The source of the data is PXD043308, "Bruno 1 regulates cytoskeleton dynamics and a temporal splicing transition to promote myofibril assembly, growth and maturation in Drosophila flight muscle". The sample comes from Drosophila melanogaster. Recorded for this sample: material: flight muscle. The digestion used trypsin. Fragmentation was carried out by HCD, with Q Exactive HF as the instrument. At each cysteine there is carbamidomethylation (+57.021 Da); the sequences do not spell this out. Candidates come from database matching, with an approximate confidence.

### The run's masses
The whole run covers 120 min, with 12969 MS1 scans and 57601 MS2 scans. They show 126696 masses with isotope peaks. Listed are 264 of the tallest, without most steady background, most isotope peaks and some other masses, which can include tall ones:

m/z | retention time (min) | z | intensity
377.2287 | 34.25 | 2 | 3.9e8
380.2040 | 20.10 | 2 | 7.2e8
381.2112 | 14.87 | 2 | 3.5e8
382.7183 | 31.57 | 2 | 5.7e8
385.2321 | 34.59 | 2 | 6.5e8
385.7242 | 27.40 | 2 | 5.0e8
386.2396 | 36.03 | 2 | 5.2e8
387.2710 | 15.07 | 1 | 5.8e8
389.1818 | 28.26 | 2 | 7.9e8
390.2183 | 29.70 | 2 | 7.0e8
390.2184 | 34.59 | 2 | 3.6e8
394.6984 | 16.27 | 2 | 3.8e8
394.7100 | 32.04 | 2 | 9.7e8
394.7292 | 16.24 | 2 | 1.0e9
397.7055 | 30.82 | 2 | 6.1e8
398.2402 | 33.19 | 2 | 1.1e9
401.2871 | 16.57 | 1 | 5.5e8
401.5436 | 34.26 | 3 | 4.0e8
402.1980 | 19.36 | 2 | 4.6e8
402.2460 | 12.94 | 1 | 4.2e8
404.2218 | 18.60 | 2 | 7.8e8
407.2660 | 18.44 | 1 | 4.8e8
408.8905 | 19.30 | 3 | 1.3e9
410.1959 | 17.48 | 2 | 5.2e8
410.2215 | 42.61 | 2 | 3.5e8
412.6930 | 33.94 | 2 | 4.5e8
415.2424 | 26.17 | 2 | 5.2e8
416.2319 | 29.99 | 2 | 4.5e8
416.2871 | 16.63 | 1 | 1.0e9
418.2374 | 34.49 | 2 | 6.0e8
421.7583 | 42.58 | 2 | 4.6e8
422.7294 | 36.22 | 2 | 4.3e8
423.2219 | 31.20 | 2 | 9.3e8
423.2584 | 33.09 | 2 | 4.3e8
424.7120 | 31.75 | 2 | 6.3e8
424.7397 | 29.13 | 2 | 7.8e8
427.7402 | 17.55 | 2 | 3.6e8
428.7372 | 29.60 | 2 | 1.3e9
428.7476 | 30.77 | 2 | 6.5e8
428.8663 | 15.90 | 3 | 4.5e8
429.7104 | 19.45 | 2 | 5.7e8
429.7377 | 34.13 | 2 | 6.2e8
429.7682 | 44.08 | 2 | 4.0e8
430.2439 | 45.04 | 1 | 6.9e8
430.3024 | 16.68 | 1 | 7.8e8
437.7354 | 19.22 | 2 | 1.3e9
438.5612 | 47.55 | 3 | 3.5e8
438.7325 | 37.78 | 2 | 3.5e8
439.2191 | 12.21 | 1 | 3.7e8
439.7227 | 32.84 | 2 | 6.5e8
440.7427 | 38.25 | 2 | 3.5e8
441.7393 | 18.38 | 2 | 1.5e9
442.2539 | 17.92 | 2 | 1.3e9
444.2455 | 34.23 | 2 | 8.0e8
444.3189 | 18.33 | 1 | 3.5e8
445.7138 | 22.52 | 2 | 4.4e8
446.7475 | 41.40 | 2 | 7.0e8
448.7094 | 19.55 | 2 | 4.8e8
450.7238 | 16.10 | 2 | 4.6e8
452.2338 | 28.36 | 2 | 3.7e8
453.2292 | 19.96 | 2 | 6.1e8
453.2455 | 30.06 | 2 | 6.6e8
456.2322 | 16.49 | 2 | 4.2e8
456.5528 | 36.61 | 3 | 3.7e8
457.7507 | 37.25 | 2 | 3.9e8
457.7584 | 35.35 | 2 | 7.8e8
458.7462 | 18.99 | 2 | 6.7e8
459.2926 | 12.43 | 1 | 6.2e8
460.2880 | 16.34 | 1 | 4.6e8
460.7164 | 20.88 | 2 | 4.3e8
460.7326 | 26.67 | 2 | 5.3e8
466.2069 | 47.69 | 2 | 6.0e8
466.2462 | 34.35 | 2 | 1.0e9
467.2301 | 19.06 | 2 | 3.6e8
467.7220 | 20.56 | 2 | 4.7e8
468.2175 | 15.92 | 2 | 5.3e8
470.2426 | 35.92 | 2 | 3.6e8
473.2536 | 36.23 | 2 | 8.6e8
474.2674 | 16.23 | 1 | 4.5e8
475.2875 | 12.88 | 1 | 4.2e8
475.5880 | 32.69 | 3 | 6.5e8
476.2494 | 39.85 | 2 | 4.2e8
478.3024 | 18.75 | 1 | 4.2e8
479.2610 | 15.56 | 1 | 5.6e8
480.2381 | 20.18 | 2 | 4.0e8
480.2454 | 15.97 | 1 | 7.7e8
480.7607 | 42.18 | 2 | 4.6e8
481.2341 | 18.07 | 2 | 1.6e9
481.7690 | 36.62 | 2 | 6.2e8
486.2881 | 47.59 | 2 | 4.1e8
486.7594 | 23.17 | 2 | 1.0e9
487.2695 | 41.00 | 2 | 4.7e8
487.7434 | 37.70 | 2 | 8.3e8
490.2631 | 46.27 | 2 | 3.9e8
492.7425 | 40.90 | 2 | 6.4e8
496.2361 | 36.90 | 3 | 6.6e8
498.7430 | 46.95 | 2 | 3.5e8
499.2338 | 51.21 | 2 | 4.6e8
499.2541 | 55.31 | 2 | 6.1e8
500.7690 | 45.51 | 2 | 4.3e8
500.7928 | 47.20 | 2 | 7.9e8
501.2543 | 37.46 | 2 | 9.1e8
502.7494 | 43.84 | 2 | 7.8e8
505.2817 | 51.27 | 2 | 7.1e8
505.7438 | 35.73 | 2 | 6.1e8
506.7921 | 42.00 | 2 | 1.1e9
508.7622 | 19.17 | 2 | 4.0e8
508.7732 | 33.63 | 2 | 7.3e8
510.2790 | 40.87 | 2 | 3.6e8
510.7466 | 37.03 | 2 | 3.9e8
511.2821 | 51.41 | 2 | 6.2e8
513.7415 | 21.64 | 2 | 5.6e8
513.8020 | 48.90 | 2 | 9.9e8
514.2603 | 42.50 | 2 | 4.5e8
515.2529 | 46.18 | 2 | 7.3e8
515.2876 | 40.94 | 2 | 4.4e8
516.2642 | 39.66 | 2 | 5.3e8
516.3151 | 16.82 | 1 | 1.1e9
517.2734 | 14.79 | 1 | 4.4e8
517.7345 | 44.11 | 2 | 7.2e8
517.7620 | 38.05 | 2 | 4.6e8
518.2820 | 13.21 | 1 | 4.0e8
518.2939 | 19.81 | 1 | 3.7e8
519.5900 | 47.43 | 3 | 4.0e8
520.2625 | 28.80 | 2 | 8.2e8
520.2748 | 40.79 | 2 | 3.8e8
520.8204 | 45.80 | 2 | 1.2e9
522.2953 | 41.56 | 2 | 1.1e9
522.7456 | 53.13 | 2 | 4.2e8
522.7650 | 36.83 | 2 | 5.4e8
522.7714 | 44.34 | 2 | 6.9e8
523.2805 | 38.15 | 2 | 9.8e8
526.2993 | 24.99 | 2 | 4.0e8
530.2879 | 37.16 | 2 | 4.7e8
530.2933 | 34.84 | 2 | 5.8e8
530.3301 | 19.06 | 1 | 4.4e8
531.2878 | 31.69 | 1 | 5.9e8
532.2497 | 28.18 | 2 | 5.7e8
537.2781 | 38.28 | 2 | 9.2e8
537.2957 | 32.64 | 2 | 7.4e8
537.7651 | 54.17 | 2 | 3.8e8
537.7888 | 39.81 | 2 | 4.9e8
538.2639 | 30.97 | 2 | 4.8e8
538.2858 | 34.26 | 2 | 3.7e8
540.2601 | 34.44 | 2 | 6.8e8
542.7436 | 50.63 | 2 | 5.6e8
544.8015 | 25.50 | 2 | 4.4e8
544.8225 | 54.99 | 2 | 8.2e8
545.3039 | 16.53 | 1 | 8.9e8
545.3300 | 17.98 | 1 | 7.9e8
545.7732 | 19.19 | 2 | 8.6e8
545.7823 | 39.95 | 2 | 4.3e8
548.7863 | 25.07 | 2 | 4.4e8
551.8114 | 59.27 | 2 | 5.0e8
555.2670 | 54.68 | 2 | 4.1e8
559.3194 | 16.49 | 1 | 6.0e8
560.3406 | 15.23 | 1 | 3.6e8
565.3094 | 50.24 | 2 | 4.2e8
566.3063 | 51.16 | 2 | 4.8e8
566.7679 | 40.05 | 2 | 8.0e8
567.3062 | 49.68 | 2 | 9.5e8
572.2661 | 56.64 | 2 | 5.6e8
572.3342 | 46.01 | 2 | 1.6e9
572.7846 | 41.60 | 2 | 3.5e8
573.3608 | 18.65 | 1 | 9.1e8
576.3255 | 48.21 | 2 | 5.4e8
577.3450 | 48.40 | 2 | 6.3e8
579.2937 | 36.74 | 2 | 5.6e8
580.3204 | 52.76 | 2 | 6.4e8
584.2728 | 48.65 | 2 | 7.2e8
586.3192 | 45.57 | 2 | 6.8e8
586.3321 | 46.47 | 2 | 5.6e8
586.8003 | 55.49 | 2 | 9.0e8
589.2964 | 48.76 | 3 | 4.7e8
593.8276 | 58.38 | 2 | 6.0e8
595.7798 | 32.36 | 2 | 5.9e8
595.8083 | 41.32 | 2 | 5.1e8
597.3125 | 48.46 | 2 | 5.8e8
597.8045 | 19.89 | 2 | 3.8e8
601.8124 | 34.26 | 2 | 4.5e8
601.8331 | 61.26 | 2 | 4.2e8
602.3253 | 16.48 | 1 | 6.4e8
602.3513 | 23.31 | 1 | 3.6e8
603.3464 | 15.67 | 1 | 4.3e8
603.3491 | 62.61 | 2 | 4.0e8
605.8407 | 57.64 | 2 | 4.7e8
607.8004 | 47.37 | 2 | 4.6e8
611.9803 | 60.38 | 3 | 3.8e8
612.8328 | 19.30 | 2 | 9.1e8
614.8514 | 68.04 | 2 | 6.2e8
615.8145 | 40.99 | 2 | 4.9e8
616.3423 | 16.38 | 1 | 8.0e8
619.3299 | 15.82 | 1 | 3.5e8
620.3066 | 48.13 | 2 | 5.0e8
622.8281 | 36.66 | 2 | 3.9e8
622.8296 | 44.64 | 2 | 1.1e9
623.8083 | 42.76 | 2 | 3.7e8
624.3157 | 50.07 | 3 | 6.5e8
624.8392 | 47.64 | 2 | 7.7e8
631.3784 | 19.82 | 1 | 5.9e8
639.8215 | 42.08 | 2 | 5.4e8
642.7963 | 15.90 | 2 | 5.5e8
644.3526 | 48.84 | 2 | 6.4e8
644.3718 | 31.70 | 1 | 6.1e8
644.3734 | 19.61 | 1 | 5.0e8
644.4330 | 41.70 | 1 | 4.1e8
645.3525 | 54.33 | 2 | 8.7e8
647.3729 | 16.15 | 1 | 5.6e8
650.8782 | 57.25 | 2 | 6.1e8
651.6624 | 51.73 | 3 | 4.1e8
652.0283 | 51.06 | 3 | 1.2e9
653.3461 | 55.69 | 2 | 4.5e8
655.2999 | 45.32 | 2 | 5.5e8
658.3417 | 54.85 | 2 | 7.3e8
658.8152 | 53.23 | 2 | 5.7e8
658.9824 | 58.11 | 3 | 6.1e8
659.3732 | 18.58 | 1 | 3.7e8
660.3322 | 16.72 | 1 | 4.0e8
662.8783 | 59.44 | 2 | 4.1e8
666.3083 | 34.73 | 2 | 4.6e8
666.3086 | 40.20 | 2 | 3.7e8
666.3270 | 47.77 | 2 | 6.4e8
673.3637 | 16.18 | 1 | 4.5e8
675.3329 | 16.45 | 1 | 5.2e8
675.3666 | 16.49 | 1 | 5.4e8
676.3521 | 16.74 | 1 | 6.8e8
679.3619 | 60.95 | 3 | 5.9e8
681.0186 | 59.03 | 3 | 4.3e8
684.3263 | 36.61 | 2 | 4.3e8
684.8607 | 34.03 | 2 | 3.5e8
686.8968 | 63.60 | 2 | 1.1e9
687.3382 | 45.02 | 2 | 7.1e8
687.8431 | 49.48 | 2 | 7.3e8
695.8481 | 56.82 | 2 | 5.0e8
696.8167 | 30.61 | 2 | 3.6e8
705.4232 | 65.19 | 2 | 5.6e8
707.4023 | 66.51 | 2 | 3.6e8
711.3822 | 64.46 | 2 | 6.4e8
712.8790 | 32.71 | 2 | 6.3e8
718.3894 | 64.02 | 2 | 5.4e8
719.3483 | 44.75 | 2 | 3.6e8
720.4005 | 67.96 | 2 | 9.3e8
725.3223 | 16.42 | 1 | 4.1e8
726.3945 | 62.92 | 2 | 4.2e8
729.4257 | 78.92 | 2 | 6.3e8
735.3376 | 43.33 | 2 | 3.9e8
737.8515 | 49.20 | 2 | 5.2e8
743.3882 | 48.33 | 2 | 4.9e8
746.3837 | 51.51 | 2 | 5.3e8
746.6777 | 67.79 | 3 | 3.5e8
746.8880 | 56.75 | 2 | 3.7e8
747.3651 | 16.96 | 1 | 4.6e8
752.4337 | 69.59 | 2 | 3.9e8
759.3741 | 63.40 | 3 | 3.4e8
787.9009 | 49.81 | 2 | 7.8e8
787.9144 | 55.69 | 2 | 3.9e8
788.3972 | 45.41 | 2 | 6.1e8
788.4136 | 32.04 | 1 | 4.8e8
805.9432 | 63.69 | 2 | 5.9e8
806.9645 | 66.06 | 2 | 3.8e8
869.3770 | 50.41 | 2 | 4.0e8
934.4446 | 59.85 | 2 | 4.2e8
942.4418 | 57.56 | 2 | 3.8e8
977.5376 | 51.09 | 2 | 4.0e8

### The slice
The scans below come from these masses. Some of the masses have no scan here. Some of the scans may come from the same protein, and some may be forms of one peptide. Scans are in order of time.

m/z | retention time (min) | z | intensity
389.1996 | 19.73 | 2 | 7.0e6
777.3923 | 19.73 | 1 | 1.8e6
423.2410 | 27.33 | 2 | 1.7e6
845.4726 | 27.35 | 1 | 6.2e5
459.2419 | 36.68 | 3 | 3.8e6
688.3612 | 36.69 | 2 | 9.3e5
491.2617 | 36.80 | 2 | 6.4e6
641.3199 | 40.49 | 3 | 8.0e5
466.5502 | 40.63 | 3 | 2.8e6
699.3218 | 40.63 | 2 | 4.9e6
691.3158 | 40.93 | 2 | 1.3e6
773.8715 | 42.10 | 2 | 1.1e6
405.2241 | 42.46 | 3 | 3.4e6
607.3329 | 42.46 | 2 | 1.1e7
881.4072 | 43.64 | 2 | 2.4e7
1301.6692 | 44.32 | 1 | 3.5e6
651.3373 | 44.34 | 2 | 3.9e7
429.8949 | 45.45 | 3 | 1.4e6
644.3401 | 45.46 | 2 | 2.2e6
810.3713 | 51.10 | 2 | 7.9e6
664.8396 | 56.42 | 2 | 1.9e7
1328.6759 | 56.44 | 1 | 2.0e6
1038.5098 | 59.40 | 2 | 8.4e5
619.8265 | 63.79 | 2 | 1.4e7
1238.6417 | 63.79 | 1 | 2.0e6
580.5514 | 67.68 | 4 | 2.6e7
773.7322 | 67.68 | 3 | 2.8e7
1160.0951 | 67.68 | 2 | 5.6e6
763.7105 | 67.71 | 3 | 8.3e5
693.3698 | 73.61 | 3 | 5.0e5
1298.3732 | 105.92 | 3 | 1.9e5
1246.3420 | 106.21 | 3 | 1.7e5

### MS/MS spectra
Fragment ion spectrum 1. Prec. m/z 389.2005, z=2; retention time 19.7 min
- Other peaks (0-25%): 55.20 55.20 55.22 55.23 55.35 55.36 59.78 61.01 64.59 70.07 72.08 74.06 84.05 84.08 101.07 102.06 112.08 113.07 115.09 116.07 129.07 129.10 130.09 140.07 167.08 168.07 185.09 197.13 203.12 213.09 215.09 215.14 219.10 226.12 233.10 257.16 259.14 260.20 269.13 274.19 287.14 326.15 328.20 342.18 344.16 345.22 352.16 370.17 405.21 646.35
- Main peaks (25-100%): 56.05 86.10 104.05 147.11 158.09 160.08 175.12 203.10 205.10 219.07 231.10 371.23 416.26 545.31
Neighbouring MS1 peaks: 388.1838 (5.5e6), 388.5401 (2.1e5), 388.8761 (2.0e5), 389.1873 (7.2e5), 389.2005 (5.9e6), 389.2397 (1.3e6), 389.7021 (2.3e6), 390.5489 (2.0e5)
Possible peptides:
1. MTEAAVR: confident
From: Pyruvate carboxylase (Pcb, Q0E9E2)
Explained peaks:
104.05 → Imm-M
416.26 → y4
205.10 → a2
545.31 → y5
175.12 → y1
158.09 → y1-NH3
74.06 → Imm-T
345.22 → y3
233.10 → b2
215.09 → b2-H2O
646.35 → y6
84.05 → Imm-E-H2O
257.16 → y2-NH3
102.06 → Imm-E
274.19 → y2
72.08 → Imm-V
328.20 → y3-NH3

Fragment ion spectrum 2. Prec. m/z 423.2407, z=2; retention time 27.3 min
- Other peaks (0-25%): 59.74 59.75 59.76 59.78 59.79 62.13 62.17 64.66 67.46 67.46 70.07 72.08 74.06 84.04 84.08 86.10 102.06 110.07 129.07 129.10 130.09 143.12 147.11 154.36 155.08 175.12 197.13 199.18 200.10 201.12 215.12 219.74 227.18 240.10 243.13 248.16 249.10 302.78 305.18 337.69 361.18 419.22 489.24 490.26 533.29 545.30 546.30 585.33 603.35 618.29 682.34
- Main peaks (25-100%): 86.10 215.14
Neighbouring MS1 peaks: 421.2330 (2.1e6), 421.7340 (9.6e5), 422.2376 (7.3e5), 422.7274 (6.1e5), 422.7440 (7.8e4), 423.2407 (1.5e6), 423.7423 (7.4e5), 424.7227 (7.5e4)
Possible peptides:
1. LEIANGTK: confident
From: Pyruvate carboxylase (Pcb, Q0E9E2)
Explained peaks:
86.10 → Imm-L/I
215.14 → a2
603.35 → y6
243.13 → b2
147.11 → y1
490.26 → y5
129.10 → y1-H2O
84.08 → Imm-K-NH3
130.09 → y1-NH3
102.06 → Imm-E
419.22 → y4
305.18 → y3
84.04 → Imm-E-H2O
248.16 → y2
585.33 → y6-H2O
74.06 → Imm-T
682.34 → b7-NH3

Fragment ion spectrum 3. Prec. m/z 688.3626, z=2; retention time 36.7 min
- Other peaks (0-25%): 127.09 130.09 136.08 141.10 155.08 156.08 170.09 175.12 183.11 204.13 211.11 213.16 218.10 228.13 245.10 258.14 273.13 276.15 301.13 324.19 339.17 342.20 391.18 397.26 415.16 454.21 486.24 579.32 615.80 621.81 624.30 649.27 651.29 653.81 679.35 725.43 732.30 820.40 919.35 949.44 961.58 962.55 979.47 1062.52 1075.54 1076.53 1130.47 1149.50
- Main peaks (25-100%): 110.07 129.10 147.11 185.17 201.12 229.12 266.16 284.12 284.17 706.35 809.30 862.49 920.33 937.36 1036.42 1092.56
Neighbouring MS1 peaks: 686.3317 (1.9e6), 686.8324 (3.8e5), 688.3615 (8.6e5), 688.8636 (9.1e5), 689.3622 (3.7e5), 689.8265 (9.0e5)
Possible peptides:
1. GPEMVHNTLLHK: confident
From: Large ribosomal subunit protein uL16m (mRpL16, O46082)
Explained peaks:
110.07 → Imm-H
862.49 → y7
284.12 → b3
284.17 → y2
1092.56 → b10
129.10 → y1-H2O
147.11 → y1
266.16 → y2-H2O
155.08 → b2
130.09 → y1-NH3
127.09 → a2
725.43 → y6
1075.54 → b10-NH3
979.47 → b9
679.35 → prec-H2O++
415.16 → b4
651.29 → b6
397.26 → y3
Another precursor seems to contribute: APM(ox)IENPNYQGK (2+, m/z 689.33): y2 204.13, y6 706.35, y7 820.40, y8 949.44, y9 1062.52

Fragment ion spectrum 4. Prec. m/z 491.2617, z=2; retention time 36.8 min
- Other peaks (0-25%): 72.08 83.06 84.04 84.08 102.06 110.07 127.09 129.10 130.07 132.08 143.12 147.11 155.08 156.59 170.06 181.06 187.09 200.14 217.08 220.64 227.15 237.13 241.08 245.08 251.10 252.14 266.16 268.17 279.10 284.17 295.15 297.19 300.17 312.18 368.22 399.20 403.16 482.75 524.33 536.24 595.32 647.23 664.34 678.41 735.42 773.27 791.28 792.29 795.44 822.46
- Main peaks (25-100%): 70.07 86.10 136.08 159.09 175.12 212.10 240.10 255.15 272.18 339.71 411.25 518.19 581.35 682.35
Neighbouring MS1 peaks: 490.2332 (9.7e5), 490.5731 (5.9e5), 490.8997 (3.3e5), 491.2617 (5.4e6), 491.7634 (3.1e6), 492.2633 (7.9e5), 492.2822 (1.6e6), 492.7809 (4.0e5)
Possible peptides:
1. WLSPVDHK: confident
From: Large ribosomal subunit protein uL16m (mRpL16, O46082)
Explained peaks:
70.07 → Imm-P
272.18 → a2
86.10 → Imm-L/I
159.09 → Imm-W
682.35 → y6
284.17 → y2
110.07 → Imm-H
595.32 → y5
300.17 → b2
266.16 → y2-H2O
72.08 → Imm-V
664.34 → y6-H2O
84.08 → Imm-K-NH3
399.20 → y3
795.44 → y7
482.75 → prec-NH3++
147.11 → y1
129.10 → y1-H2O

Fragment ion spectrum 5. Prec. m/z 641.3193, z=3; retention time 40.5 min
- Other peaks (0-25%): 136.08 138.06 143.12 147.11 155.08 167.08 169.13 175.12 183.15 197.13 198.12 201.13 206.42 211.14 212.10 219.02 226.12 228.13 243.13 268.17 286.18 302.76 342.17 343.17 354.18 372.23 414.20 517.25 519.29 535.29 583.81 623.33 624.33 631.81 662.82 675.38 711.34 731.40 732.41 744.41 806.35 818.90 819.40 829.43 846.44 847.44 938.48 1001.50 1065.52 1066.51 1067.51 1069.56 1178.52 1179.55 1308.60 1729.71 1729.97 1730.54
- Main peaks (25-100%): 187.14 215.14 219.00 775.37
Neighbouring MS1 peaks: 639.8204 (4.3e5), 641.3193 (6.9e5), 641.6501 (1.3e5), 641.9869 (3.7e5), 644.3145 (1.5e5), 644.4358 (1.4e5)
Possible peptides:
1. TLASPQQEEGHPQFPQK: confident
From: GH22266p (Dmel\CG13907, Q9W0L6)
Explained peaks:
187.14 → a2
215.14 → b2
775.37 → y13++
744.41 → y6
372.23 → y3
226.12 → int PQ
147.11 → y1
1067.51 → y9
286.18 → b3
662.82 → y11++
819.40 → y14++ M+1
519.29 → y4
354.18 → int PQQ
1179.55 → y10-NH3
938.48 → y8
197.13 → b2-H2O
198.12 → int PQ-CO
818.90 → y14++
268.17 → b3-H2O

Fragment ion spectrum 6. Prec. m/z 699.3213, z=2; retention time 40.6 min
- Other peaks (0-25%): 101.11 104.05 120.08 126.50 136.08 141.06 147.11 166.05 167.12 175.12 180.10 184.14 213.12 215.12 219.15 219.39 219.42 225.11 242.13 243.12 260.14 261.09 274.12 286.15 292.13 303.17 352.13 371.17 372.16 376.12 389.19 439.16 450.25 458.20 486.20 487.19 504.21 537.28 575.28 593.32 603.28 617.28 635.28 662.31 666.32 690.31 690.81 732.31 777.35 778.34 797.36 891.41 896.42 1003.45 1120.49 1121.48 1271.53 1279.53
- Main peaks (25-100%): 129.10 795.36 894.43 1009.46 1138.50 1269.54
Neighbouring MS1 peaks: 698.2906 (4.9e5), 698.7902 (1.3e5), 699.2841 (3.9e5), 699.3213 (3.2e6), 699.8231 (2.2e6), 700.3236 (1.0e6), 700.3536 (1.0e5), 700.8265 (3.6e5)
Possible peptides:
1. KMEDVEESFQR: confident
From: Pyruvate carboxylase (Pcb, Q0E9E2)
Explained peaks:
1138.50 → y9
1269.54 → y10
894.43 → y7
1009.46 → y8
795.36 → y6
666.32 → y5
537.28 → y4
175.12 → y1
690.81 → prec-NH3++
260.14 → b2
504.21 → b4
389.19 → b3
1120.49 → y9-H2O
376.12 → int MED
371.17 → b3-H2O
1121.48 → y9-NH3
120.08 → Imm-F
243.12 → b2-NH3
101.11 → a1
242.13 → b2-H2O
690.31 → prec-H2O++
603.28 → b5
777.35 → y6-H2O
486.20 → b4-H2O
104.05 → Imm-M
778.34 → y6-NH3
261.09 → int ME
635.28 → y10++
450.25 → y3
286.15 → y2-NH3
303.17 → y2
487.19 → b4-NH3
575.28 → a5
372.16 → b3-NH3

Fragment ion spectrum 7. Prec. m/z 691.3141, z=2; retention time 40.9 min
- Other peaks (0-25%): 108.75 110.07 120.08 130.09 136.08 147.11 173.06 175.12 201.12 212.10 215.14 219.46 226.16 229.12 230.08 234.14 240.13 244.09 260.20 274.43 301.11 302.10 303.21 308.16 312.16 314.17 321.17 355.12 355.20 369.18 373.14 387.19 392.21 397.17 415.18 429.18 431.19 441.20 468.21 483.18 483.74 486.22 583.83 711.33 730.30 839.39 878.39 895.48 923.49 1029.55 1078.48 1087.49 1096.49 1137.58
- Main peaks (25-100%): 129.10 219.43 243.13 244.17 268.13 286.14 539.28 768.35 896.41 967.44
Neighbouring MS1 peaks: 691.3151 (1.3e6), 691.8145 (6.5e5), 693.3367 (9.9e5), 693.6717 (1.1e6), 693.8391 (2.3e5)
Possible peptides:
1. GDLEAGAGGDFASSK: confident
From: GH22266p (Dmel\CG13907, Q9W0L6)
Explained peaks:
896.41 → y10
967.44 → y11
768.35 → y8
243.13 → int LE
268.13 → b3-H2O
286.14 → b3
539.28 → y5
129.10 → y1-H2O
321.17 → y3
839.39 → y9
147.11 → y1
711.33 → y7
392.21 → y4
1096.49 → y12
130.09 → y1-NH3
215.14 → int LE-CO
234.14 → y2
301.11 → int AGGD
415.18 → b4
201.12 → int DL-CO
120.08 → Imm-F
1078.48 → y12-H2O
229.12 → int DL
230.08 → int GGD
314.17 → int LEA
397.17 → b4-H2O
468.21 → b5-H2O
387.19 → a4
486.22 → b5
173.06 → b2

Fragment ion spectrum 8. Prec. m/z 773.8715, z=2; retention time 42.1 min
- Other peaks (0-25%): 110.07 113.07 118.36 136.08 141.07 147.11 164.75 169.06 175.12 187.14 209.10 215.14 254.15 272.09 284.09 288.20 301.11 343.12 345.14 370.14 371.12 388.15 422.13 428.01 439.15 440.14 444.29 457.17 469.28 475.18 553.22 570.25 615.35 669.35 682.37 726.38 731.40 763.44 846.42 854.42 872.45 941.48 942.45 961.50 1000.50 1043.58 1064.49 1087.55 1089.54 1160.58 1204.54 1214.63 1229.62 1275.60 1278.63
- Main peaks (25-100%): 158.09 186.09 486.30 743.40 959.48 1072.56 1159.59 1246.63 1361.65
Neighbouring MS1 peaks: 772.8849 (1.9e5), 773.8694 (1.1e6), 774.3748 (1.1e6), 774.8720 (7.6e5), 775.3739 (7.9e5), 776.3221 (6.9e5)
Possible peptides:
1. NADSSLSEQEPTLR: confident
From: Eukaryotic translation initiation factor 3 subunit I (eIF3i, O02195)
Explained peaks:
959.48 → y8
486.30 → y4
186.09 → b2
158.09 → a2
1246.63 → y11
1072.56 → y9
1159.59 → y10
743.40 → y6
1361.65 → y12
872.45 → y7
187.14 → int TL-CO
175.12 → y1
615.35 → y5
301.11 → b3
169.06 → b2-NH3
345.14 → int SEQ
284.09 → b3-NH3
215.14 → int TL
371.12 → b4-NH3
570.25 → b6-H2O
726.38 → y6-NH3
942.45 → y8-NH3
388.15 → b4
469.28 → y4-NH3
457.17 → b5-H2O
475.18 → b5
288.20 → y2
370.14 → b4-H2O

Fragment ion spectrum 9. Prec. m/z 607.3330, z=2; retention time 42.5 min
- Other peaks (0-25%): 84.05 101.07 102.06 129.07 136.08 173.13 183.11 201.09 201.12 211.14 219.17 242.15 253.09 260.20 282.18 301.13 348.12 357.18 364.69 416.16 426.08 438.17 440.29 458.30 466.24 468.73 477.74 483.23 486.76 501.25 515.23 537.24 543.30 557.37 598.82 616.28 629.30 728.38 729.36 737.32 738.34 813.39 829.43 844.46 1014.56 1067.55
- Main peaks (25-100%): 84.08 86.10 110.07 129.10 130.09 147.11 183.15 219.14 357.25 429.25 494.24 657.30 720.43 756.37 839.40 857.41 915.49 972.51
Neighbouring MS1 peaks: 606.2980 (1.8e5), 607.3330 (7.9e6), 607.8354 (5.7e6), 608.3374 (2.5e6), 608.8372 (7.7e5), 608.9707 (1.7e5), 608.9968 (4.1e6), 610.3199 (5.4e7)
Possible peptides:
1. GAIDHYVTPIK: confident
From: Large ribosomal subunit protein uL16m (mRpL16, O46082)
Explained peaks:
147.11 → y1
86.10 → Imm-L/I
130.09 → y1-NH3
357.25 → y3
857.41 → b8
84.08 → Imm-K-NH3
129.10 → y1-H2O
839.40 → b8-H2O
657.30 → b6
110.07 → Imm-H
720.43 → y6
756.37 → b7
972.51 → y8
494.24 → b5
183.15 → int PI-CO
458.30 → y4
466.24 → a5
629.30 → a6
101.07 → a2
486.76 → y8++
253.09 → int DH
129.07 → b2
173.13 → int VT-CO
201.12 → int VT
1067.55 → b10
260.20 → y2
183.11 → int VT-H2O
211.14 → int PI
557.37 → y5
543.30 → y9++
468.73 → b9-H2O++
416.16 → int DHY
301.13 → int HY
242.15 → b3
728.38 → a7
477.74 → b9++
136.08 → Imm-Y
829.43 → a8
501.25 → int HYVT
515.23 → int DHYV
598.82 → prec-NH3++
357.18 → b4
440.29 → y4-H2O

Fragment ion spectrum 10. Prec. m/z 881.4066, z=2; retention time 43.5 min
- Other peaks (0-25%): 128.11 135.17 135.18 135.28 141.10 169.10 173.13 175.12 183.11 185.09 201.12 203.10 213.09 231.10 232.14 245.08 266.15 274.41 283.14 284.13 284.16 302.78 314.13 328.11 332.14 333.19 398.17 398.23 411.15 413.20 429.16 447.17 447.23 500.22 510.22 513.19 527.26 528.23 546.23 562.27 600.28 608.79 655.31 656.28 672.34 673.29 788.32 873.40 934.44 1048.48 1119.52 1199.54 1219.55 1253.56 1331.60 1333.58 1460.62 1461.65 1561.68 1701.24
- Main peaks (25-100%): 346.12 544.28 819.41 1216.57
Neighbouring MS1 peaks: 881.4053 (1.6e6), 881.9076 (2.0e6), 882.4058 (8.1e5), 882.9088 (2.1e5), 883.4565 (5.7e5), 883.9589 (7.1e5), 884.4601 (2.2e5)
Possible peptides:
1. VTTEDPANDFQPNTGR: confident
From: Pyruvate carboxylase (Pcb, Q0E9E2)
Explained peaks:
1216.57 → y11
544.28 → y5
819.41 → y7
346.12 → int TED
608.79 → y11++
1048.48 → y9
934.44 → y8
1331.60 → y12
284.16 → b3-H2O
672.34 → y6
398.17 → int DPAN
447.17 → int TTED
1119.52 → y10
201.12 → b2
183.11 → b2-H2O
173.13 → a2
203.10 → int TT
231.10 → int TE
1199.54 → y11-NH3
185.09 → int DP-CO
527.26 → y5-NH3
328.11 → int TED-H2O
232.14 → y2
283.14 → int PAN
333.19 → y3
169.10 → int PA
1561.68 → y14
213.09 → int DP
528.23 → b5-H2O
655.31 → y6-NH3
141.10 → int PA-CO
175.12 → y1
245.08 → int ED
600.28 → y11-NH3++
447.23 → y4
314.13 → int TTE-H2O
284.13 → int DPA
413.20 → b4-H2O
332.14 → int TTE

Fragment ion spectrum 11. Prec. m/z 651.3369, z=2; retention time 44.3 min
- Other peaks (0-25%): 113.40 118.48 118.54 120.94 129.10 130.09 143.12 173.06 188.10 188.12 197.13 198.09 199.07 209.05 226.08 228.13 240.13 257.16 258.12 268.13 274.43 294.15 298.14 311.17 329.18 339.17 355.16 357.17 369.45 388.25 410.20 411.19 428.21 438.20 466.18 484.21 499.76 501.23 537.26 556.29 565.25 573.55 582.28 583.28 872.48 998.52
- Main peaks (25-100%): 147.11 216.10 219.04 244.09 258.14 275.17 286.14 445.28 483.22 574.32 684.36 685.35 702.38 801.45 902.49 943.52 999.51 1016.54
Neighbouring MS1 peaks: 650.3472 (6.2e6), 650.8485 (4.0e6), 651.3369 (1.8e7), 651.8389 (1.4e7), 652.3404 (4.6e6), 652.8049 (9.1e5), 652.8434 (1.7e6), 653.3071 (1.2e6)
Possible peptides:
1. DGLNTVQEGLQK: confident
From: Neuropeptide-like 2 (Nplp2, Q9VU58)
Explained peaks:
702.38 → y6
801.45 → y7
1016.54 → y9
902.49 → y8
685.35 → y6-NH3
445.28 → y4
574.32 → y5
258.14 → a3
286.14 → b3
147.11 → y1
999.51 → y9-NH3
216.10 → int NT
684.36 → y6-H2O
483.22 → b5-H2O
275.17 → y2
998.52 → y9-H2O
129.10 → y1-H2O
339.17 → int VQE-H2O
130.09 → y1-NH3
228.13 → int LN
311.17 → int LNT-H2O
257.16 → y2-H2O
173.06 → b2
198.09 → int NT-H2O
329.18 → int LNT
499.76 → y9-H2O++
501.23 → b5
388.25 → y3
357.17 → int VQE
428.21 → int QEGL
188.10 → int NT-CO
583.28 → b6-NH3
582.28 → b6-H2O
268.13 → b3-H2O
484.21 → b5-NH3

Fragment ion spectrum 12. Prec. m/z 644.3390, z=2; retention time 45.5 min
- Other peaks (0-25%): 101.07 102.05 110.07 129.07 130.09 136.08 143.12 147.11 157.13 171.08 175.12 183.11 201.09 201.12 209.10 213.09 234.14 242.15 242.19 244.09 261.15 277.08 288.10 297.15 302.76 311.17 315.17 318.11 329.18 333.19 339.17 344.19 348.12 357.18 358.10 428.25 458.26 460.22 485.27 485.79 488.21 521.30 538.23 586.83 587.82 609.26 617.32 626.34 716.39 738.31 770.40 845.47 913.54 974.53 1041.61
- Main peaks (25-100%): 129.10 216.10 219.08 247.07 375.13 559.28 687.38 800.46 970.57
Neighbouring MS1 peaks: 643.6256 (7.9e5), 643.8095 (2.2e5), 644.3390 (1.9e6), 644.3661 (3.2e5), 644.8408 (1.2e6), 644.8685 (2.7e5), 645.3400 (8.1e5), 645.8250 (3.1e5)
Possible peptides:
1. DMAGLLKPESAR: confident
From: Pyruvate carboxylase (Pcb, Q0E9E2)
Explained peaks:
559.28 → y5
800.46 → y7
687.38 → y6
219.08 → a2
375.13 → b4
247.07 → b2
970.57 → y9
521.30 → y10++
175.12 → y1
1041.61 → y10
485.79 → y9++
488.21 → b5
101.07 → int AG-CO
460.22 → a5
318.11 → b3
333.19 → y3
913.54 → y8
586.83 → y11++
242.15 → int AGL
102.05 → Imm-E
242.19 → int LK
344.19 → y6++
129.07 → int AG

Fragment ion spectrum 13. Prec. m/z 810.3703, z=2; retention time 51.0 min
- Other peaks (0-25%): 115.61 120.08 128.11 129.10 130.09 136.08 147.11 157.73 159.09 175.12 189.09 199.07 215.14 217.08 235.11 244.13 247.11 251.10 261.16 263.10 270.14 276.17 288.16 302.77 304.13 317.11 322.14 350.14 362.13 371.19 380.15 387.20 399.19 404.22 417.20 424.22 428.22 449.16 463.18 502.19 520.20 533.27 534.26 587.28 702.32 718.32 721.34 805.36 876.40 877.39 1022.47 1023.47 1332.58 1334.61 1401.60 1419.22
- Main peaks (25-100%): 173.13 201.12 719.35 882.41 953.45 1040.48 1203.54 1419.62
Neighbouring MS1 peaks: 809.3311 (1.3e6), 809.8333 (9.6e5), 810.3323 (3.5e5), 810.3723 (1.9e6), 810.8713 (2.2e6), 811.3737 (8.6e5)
Possible peptides:
1. TVSEYSAYWEQTR: confident
From: Pyruvate carboxylase (Pcb, Q0E9E2)
Explained peaks:
173.13 → a2
1040.48 → y8
1419.62 → y11
882.41 → y6
1203.54 → y9
719.35 → y5
201.12 → b2
953.45 → y7
136.08 → Imm-Y
533.27 → y4
217.08 → int SE
404.22 → y3
1332.58 → y10
175.12 → y1
270.14 → b3-H2O
380.15 → int SEY
189.09 → int SE-CO
288.16 → b3
399.19 → b4-H2O
276.17 → y2
235.11 → int AY
417.20 → b4
304.13 → int YSA-H2O
1401.60 → y11-H2O
199.07 → int SE-H2O
1023.47 → y8-H2O M+1
702.32 → y5-NH3
251.10 → int YS
322.14 → int YSA
1022.47 → y8-H2O
362.13 → int SEY-H2O
387.20 → y3-NH3
159.09 → Imm-W
Another precursor seems to contribute: FDSNDYASMYYNK (2+, m/z 809.33): y1 147.11, y2 261.16, b2 263.10, y3 424.22, y4 587.28, y5 718.32, y7 876.40

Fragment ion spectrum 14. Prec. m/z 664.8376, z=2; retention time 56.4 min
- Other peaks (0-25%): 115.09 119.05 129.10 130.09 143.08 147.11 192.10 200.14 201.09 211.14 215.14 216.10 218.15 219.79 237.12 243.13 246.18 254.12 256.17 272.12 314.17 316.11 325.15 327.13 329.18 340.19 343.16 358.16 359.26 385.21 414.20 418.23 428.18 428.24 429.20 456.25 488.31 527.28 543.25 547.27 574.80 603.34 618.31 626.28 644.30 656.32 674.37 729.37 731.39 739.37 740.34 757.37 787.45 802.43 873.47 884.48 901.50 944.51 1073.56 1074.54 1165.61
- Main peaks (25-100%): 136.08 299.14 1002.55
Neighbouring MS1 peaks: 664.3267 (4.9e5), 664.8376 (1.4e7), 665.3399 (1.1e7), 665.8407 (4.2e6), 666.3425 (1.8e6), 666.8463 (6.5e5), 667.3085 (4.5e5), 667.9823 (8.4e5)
Possible peptides:
1. YYTNLADELVK: confident
From: Pyruvate carboxylase (Pcb, Q0E9E2)
Explained peaks:
136.08 → Imm-Y
299.14 → a2
1002.55 → y9
674.37 → y6
787.45 → y7
327.13 → b2
901.50 → y8
147.11 → y1
603.34 → y5
488.31 → y4
243.13 → int EL
429.20 → int LADE
216.10 → int TN
130.09 → y1-NH3
246.18 → y2
359.26 → y3
129.10 → y1-H2O
329.18 → int TNL
358.16 → int DEL
1165.61 → y10
316.11 → int ADE
656.32 → prec-NH3++
428.18 → b3
215.14 → int EL-CO
414.20 → int NLAD
884.48 → y8-NH3
574.80 → y10-NH3++
Another precursor seems to contribute: AALEAAAIAEAEAK (2+, m/z 664.86): b2 143.08, y2 218.15, b3 256.17, b4 385.21, y4 418.23, b5 456.25, b6 527.28, y5 547.27, y6 618.31, y7 731.39, y8 802.43, y9 873.47

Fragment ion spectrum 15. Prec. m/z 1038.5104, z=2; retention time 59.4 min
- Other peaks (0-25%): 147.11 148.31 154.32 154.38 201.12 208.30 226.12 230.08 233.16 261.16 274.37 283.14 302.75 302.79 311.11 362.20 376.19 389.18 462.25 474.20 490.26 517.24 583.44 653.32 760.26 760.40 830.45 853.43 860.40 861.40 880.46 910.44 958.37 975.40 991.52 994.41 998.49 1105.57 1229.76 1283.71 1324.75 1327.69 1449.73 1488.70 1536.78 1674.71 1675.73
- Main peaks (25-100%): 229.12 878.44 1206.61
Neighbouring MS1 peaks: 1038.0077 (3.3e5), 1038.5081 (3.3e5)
Possible peptides:
1. DIFYSGSVTNLPQYQSQK at M+1: confident
From: GH22266p (Dmel\CG13907, Q9W0L6)
Explained peaks:
878.44 → y7
229.12 → b2
1206.61 → y10
201.12 → a2
376.19 → b3
991.52 → y8
362.20 → y3
1105.57 → y9
653.32 → y5
1536.78 → y14
861.40 → y7-NH3
490.26 → y4
1449.73 → y13
517.24 → int PQYQ
226.12 → int PQ
389.18 → int PQY
147.11 → y1
233.16 → int IF-CO
261.16 → int IF

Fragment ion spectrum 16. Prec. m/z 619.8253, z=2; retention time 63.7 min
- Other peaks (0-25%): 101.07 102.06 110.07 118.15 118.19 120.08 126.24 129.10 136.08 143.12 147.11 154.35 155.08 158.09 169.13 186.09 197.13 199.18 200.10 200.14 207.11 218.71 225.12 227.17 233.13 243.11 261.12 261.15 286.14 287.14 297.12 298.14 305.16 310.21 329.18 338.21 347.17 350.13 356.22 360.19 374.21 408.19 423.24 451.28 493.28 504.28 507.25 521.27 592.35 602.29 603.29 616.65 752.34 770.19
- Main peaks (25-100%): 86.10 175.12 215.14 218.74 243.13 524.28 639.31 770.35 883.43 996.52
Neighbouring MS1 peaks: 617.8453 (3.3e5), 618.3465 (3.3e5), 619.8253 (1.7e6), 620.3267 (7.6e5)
Possible peptides:
1. ELLLMDTTFR: confident
From: Pyruvate carboxylase (Pcb, Q0E9E2)
Explained peaks:
770.35 → y6
86.10 → Imm-L/I
215.14 → a2
883.43 → y7
243.13 → b2
639.31 → y5
524.28 → y4
996.52 → y8
175.12 → y1
356.22 → b3
199.18 → int LL-CO
338.21 → b3-H2O
225.12 → b2-H2O
120.08 → Imm-F
227.17 → int LL
423.24 → y3
305.16 → y2-NH3
102.06 → a1
158.09 → y1-NH3
507.25 → y4-NH3
752.34 → y6-H2O

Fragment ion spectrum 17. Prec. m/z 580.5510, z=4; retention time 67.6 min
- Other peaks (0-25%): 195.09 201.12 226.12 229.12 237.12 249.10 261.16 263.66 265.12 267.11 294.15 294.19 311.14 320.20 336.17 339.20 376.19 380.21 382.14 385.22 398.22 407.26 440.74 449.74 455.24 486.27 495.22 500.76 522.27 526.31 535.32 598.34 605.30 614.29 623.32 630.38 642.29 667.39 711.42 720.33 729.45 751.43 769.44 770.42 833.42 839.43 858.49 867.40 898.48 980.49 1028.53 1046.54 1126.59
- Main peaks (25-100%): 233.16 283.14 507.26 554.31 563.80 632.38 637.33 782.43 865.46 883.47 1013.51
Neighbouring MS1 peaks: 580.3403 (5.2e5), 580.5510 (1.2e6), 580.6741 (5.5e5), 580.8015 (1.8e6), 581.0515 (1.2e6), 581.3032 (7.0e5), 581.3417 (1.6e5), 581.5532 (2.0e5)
Possible peptides:
1. FLHGVLDTYFIDEHPQLFK: confident
From: Pyruvate carboxylase (Pcb, Q0E9E2)
Explained peaks:
632.38 → y5
233.16 → a2
1013.51 → y8
554.31 → b5
637.33 → y10++
782.43 → b7
563.80 → y9++
865.46 → b8-H2O
507.26 → y8++
883.47 → b8
283.14 → int YF-CO
398.22 → b3
237.12 → int TY-CO
667.39 → b6
455.24 → b4
339.20 → int PQL
226.12 → int PQ
1126.59 → y9
769.44 → y6
382.14 → int DEH
526.31 → a5
267.11 → int EH
229.12 → int LD
898.48 → y7
195.09 → int HG
1046.54 → b9
261.16 → b2
201.12 → int LD-CO
449.74 → y7++
440.74 → y7-H2O++
385.22 → y6++
249.10 → int EH-H2O
486.27 → int PQLF
311.14 → int YF
376.19 → int FID
1028.53 → b9-H2O
294.15 → int HGV
265.12 → int TY
495.22 → int IDEH
535.32 → y4
380.21 → b3-H2O

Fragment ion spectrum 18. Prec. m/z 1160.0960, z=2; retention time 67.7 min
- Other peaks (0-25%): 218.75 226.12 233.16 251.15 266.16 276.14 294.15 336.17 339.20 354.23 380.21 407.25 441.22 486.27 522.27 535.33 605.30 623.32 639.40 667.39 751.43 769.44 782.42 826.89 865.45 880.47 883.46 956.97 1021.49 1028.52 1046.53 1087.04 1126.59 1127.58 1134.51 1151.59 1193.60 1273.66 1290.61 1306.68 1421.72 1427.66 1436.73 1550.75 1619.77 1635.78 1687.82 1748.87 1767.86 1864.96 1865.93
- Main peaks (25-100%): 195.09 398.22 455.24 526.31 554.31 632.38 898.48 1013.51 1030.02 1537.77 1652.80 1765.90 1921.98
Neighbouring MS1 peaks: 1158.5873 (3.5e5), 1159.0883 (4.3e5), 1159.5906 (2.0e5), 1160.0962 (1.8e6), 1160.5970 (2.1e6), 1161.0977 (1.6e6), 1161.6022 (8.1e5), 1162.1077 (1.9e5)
Same neutral mass as scan 17, at another charge and at about the same time. Recurring here: scan 17's b7, b9, y4, y5, y6, y7, y8 and y9.
Possible peptides:
1. FLHGVLDTYFIDEHPQLFK: confident
From: Pyruvate carboxylase (Pcb, Q0E9E2)
Explained peaks:
632.38 → y5
398.22 → b3
554.31 → b5
455.24 → b4
1765.90 → y14
1921.98 → y16
195.09 → int HG
1652.80 → y13
898.48 → y7
1030.02 → y17++
1537.77 → y12
1013.51 → y8
526.31 → a5
339.20 → int PQL
1273.66 → y10
667.39 → b6
782.42 → b7
380.21 → b3-H2O
226.12 → int PQ
769.44 → y6
1436.73 → y11
1046.53 → b9
1687.82 → b14
1126.59 → y9
486.27 → int PQLF
1193.60 → b10
1421.72 → b12
1550.75 → b13
1028.52 → b9-H2O
1864.96 → y15
880.47 → y7-H2O
1151.59 → prec-NH3++
956.97 → b16++
1306.68 → b11
233.16 → a2
251.15 → int LH
535.33 → y4
639.40 → a6
1087.04 → b18++
1748.87 → y14-NH3
1635.78 → y13-NH3

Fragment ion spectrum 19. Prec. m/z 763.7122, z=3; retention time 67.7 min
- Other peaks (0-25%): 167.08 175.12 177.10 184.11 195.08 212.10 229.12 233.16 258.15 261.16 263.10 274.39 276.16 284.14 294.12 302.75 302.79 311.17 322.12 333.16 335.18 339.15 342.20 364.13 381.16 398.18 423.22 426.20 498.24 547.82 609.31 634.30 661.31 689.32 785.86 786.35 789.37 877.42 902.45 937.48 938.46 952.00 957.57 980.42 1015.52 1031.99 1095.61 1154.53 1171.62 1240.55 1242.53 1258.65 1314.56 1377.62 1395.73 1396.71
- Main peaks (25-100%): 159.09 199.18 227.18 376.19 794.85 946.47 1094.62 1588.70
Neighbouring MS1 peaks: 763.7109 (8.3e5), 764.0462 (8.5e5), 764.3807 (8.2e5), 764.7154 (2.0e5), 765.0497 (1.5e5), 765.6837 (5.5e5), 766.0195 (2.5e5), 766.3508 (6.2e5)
Possible peptides:
1. IILDFVPNHSSDENVWFEK: fairly confident
From: Maltase A2 (Mal-A2, P07191)
Explained peaks:
199.18 → a2
159.09 → Imm-W
227.18 → b2
794.85 → y13++
1588.70 → y13
376.19 → int LDF
786.35 → y13-NH3++
423.22 → y3
1240.55 → y10
609.31 → y4
689.32 → y11++
229.12 → int LD
1031.99 → y17++
258.15 → y2-H2O
1377.62 → y11
785.86 → y13-H2O++
263.10 → int DF
342.20 → int ILD
276.16 → y2
311.17 → int VPN
Another precursor seems to contribute: NPWPNVDAHSGVLLQYYGMK (3+, m/z 763.71): b2 212.10, y3 335.18, b3 398.18, y4 498.24, y5 661.31, y6 789.37, y7 902.45, y10 1171.62, y11 1258.65

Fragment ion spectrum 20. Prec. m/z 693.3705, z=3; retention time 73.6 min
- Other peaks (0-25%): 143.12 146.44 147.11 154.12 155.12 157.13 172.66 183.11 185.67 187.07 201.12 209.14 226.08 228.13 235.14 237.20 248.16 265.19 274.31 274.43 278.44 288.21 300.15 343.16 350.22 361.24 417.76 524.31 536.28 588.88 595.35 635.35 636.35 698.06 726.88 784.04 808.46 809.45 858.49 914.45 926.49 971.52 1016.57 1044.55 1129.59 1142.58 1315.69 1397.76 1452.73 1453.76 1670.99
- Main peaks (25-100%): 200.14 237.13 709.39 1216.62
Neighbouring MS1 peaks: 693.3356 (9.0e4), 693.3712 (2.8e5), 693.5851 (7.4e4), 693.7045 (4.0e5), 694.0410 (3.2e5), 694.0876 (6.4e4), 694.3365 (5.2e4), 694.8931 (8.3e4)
Possible peptides:
1. NLDALVHVSSAYVNAYLTK: confident
From: Putative fatty acyl-CoA reductase CG8306 (CG8306, Q960W6)
Explained peaks:
200.14 → a2
1216.62 → y11
709.39 → y6
237.13 → int VH
228.13 → b2
361.24 → y3
1315.69 → y12
248.16 → y2
808.46 → y7
726.88 → y13++
300.15 → int LDA
971.52 → y8
209.14 → int VH-CO
524.31 → y4
350.22 → int LVH
147.11 → y1
1452.73 → y13
1129.59 → y10
187.07 → int DA
343.16 → b3
595.35 → y5

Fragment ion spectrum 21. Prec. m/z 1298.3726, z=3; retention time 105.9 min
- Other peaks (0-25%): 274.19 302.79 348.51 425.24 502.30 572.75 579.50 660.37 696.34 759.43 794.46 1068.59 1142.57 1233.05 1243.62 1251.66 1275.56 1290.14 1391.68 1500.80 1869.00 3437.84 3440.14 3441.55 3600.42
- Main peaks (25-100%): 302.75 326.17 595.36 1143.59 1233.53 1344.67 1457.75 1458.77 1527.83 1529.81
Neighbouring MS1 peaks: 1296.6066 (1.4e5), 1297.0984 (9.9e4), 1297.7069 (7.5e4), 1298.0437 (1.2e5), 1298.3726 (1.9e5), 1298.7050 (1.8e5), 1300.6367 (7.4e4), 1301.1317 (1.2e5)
Possible peptides:
1. RLPLDPSIIMDYIPIDVVVNGIITTGYYVNSLQAK at M+2: tentative
2. RLPLDPSIIMDYIPIDVVVN(deam)GIITTGYYVNSLQAK at M+1: tentative
From: Putative fatty acyl-CoA reductase CG8306 (CG8306, Q960W6)
Explained peaks, taking the likeliest candidate:
1527.83 → b13
595.36 → b5
1344.67 → y12
1457.75 → y13
1142.57 → y10
1243.62 → y11
660.37 → y6
425.24 → int PIDV
759.43 → y7
1251.66 → b11

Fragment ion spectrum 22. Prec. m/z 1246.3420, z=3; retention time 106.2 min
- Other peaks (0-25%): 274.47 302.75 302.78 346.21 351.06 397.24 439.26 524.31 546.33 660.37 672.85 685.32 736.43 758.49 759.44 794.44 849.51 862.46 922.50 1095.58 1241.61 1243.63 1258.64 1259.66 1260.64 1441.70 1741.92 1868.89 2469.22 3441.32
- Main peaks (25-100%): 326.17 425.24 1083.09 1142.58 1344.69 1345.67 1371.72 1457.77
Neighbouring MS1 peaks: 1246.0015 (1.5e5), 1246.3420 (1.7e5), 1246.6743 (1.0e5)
Possible peptides:
1. LPLDPSIIMDYIPIDVVVNGIITTGYYVNSLQAK at M+2: fairly confident
From: Putative fatty acyl-CoA reductase CG8306 (CG8306, Q960W6)
Explained peaks:
326.17 → int PLD
1371.72 → b12
1457.77 → y13
1142.58 → y10
1344.69 → y12
425.24 → int PIDV
660.37 → y6
736.43 → b7
1243.63 → y11
1258.64 → b11
922.50 → y8
439.26 → b4
524.31 → int PIDVV
546.33 → y5
759.44 → y7
1095.58 → b10
849.51 → b8
1741.92 → y16
672.85 → y12++
862.46 → y16-H2O++

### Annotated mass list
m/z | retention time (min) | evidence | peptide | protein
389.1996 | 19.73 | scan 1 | MTEAAVR | Pcb
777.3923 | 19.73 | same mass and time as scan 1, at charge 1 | MTEAAVR | Pcb
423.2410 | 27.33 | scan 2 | LEIANGTK | Pcb
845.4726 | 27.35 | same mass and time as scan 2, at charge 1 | LEIANGTK | Pcb
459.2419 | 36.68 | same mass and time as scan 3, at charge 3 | GPEMVHNTLLHK | mRpL16
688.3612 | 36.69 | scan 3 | GPEMVHNTLLHK | mRpL16
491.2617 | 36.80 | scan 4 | WLSPVDHK | mRpL16
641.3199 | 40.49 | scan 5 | TLASPQQEEGHPQFPQK | GH22266p (Q9W0L6)
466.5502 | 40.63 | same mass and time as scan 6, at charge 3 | KMEDVEESFQR | Pcb
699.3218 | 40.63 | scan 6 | KMEDVEESFQR | Pcb
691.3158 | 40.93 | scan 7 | GDLEAGAGGDFASSK | GH22266p (Q9W0L6)
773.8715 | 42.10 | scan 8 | NADSSLSEQEPTLR | eIF3i
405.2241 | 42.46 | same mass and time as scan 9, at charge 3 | GAIDHYVTPIK | mRpL16
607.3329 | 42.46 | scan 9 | GAIDHYVTPIK | mRpL16
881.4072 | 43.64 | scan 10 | VTTEDPANDFQPNTGR | Pcb
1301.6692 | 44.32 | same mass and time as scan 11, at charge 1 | DGLNTVQEGLQK | Nplp2
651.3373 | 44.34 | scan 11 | DGLNTVQEGLQK | Nplp2
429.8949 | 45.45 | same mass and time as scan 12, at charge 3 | DMAGLLKPESAR | Pcb
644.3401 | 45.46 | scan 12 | DMAGLLKPESAR | Pcb
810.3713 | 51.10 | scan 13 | TVSEYSAYWEQTR | Pcb
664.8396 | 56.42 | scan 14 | YYTNLADELVK | Pcb
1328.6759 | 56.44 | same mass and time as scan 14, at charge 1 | YYTNLADELVK | Pcb
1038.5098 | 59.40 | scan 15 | DIFYSGSVTNLPQYQSQK at M+1 | GH22266p (Q9W0L6)
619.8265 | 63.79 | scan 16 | ELLLMDTTFR | Pcb
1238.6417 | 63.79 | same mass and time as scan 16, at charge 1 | ELLLMDTTFR | Pcb
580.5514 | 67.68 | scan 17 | FLHGVLDTYFIDEHPQLFK | Pcb
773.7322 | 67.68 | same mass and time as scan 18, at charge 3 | FLHGVLDTYFIDEHPQLFK | Pcb
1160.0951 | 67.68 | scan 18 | FLHGVLDTYFIDEHPQLFK | Pcb
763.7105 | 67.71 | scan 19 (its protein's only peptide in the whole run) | IILDFVPNHSSDENVWFEK | Mal-A2 (rests on one peptide)
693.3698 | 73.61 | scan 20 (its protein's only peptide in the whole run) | NLDALVHVSSAYVNAYLTK | CG8306 (rests on one peptide)
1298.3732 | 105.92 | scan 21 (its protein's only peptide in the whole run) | RLPLDPSIIMDYIPIDVVVNGIITTGYYVNSLQAK at M+2 (uncertain) | CG8306 (rests on one peptide)
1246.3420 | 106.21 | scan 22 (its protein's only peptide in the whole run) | LPLDPSIIMDYIPIDVVVNGIITTGYYVNSLQAK at M+2 | CG8306 (rests on one peptide)

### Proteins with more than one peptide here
- Scans 1, 2, 6, 10, 12, 13, 14, 16, 17 and 18: 9 peptides of Pyruvate carboxylase (Pcb, Q0E9E2). These scans cover residues 211-221, 293-299, 380-395, 473-491, 581-590, 741-751, 761-772, 849-861 and 1179-1186 of its 1197 residues.
- Scans 3, 4 and 9: 3 peptides of Large ribosomal subunit protein uL16m (mRpL16, O46082). These scans cover residues 86-97, 157-167 and 241-248 of its 254 residues.
- Scans 5, 7 and 15: 3 peptides of GH22266p (Dmel\CG13907, Q9W0L6). These scans cover residues 447-461, 487-504 and 794-810 of its 816 residues.
- Scans 20, 21 and 22: 3 peptides of Putative fatty acyl-CoA reductase CG8306 (CG8306, Q960W6). These scans cover residues 147-165 and 267-301 of its 516 residues.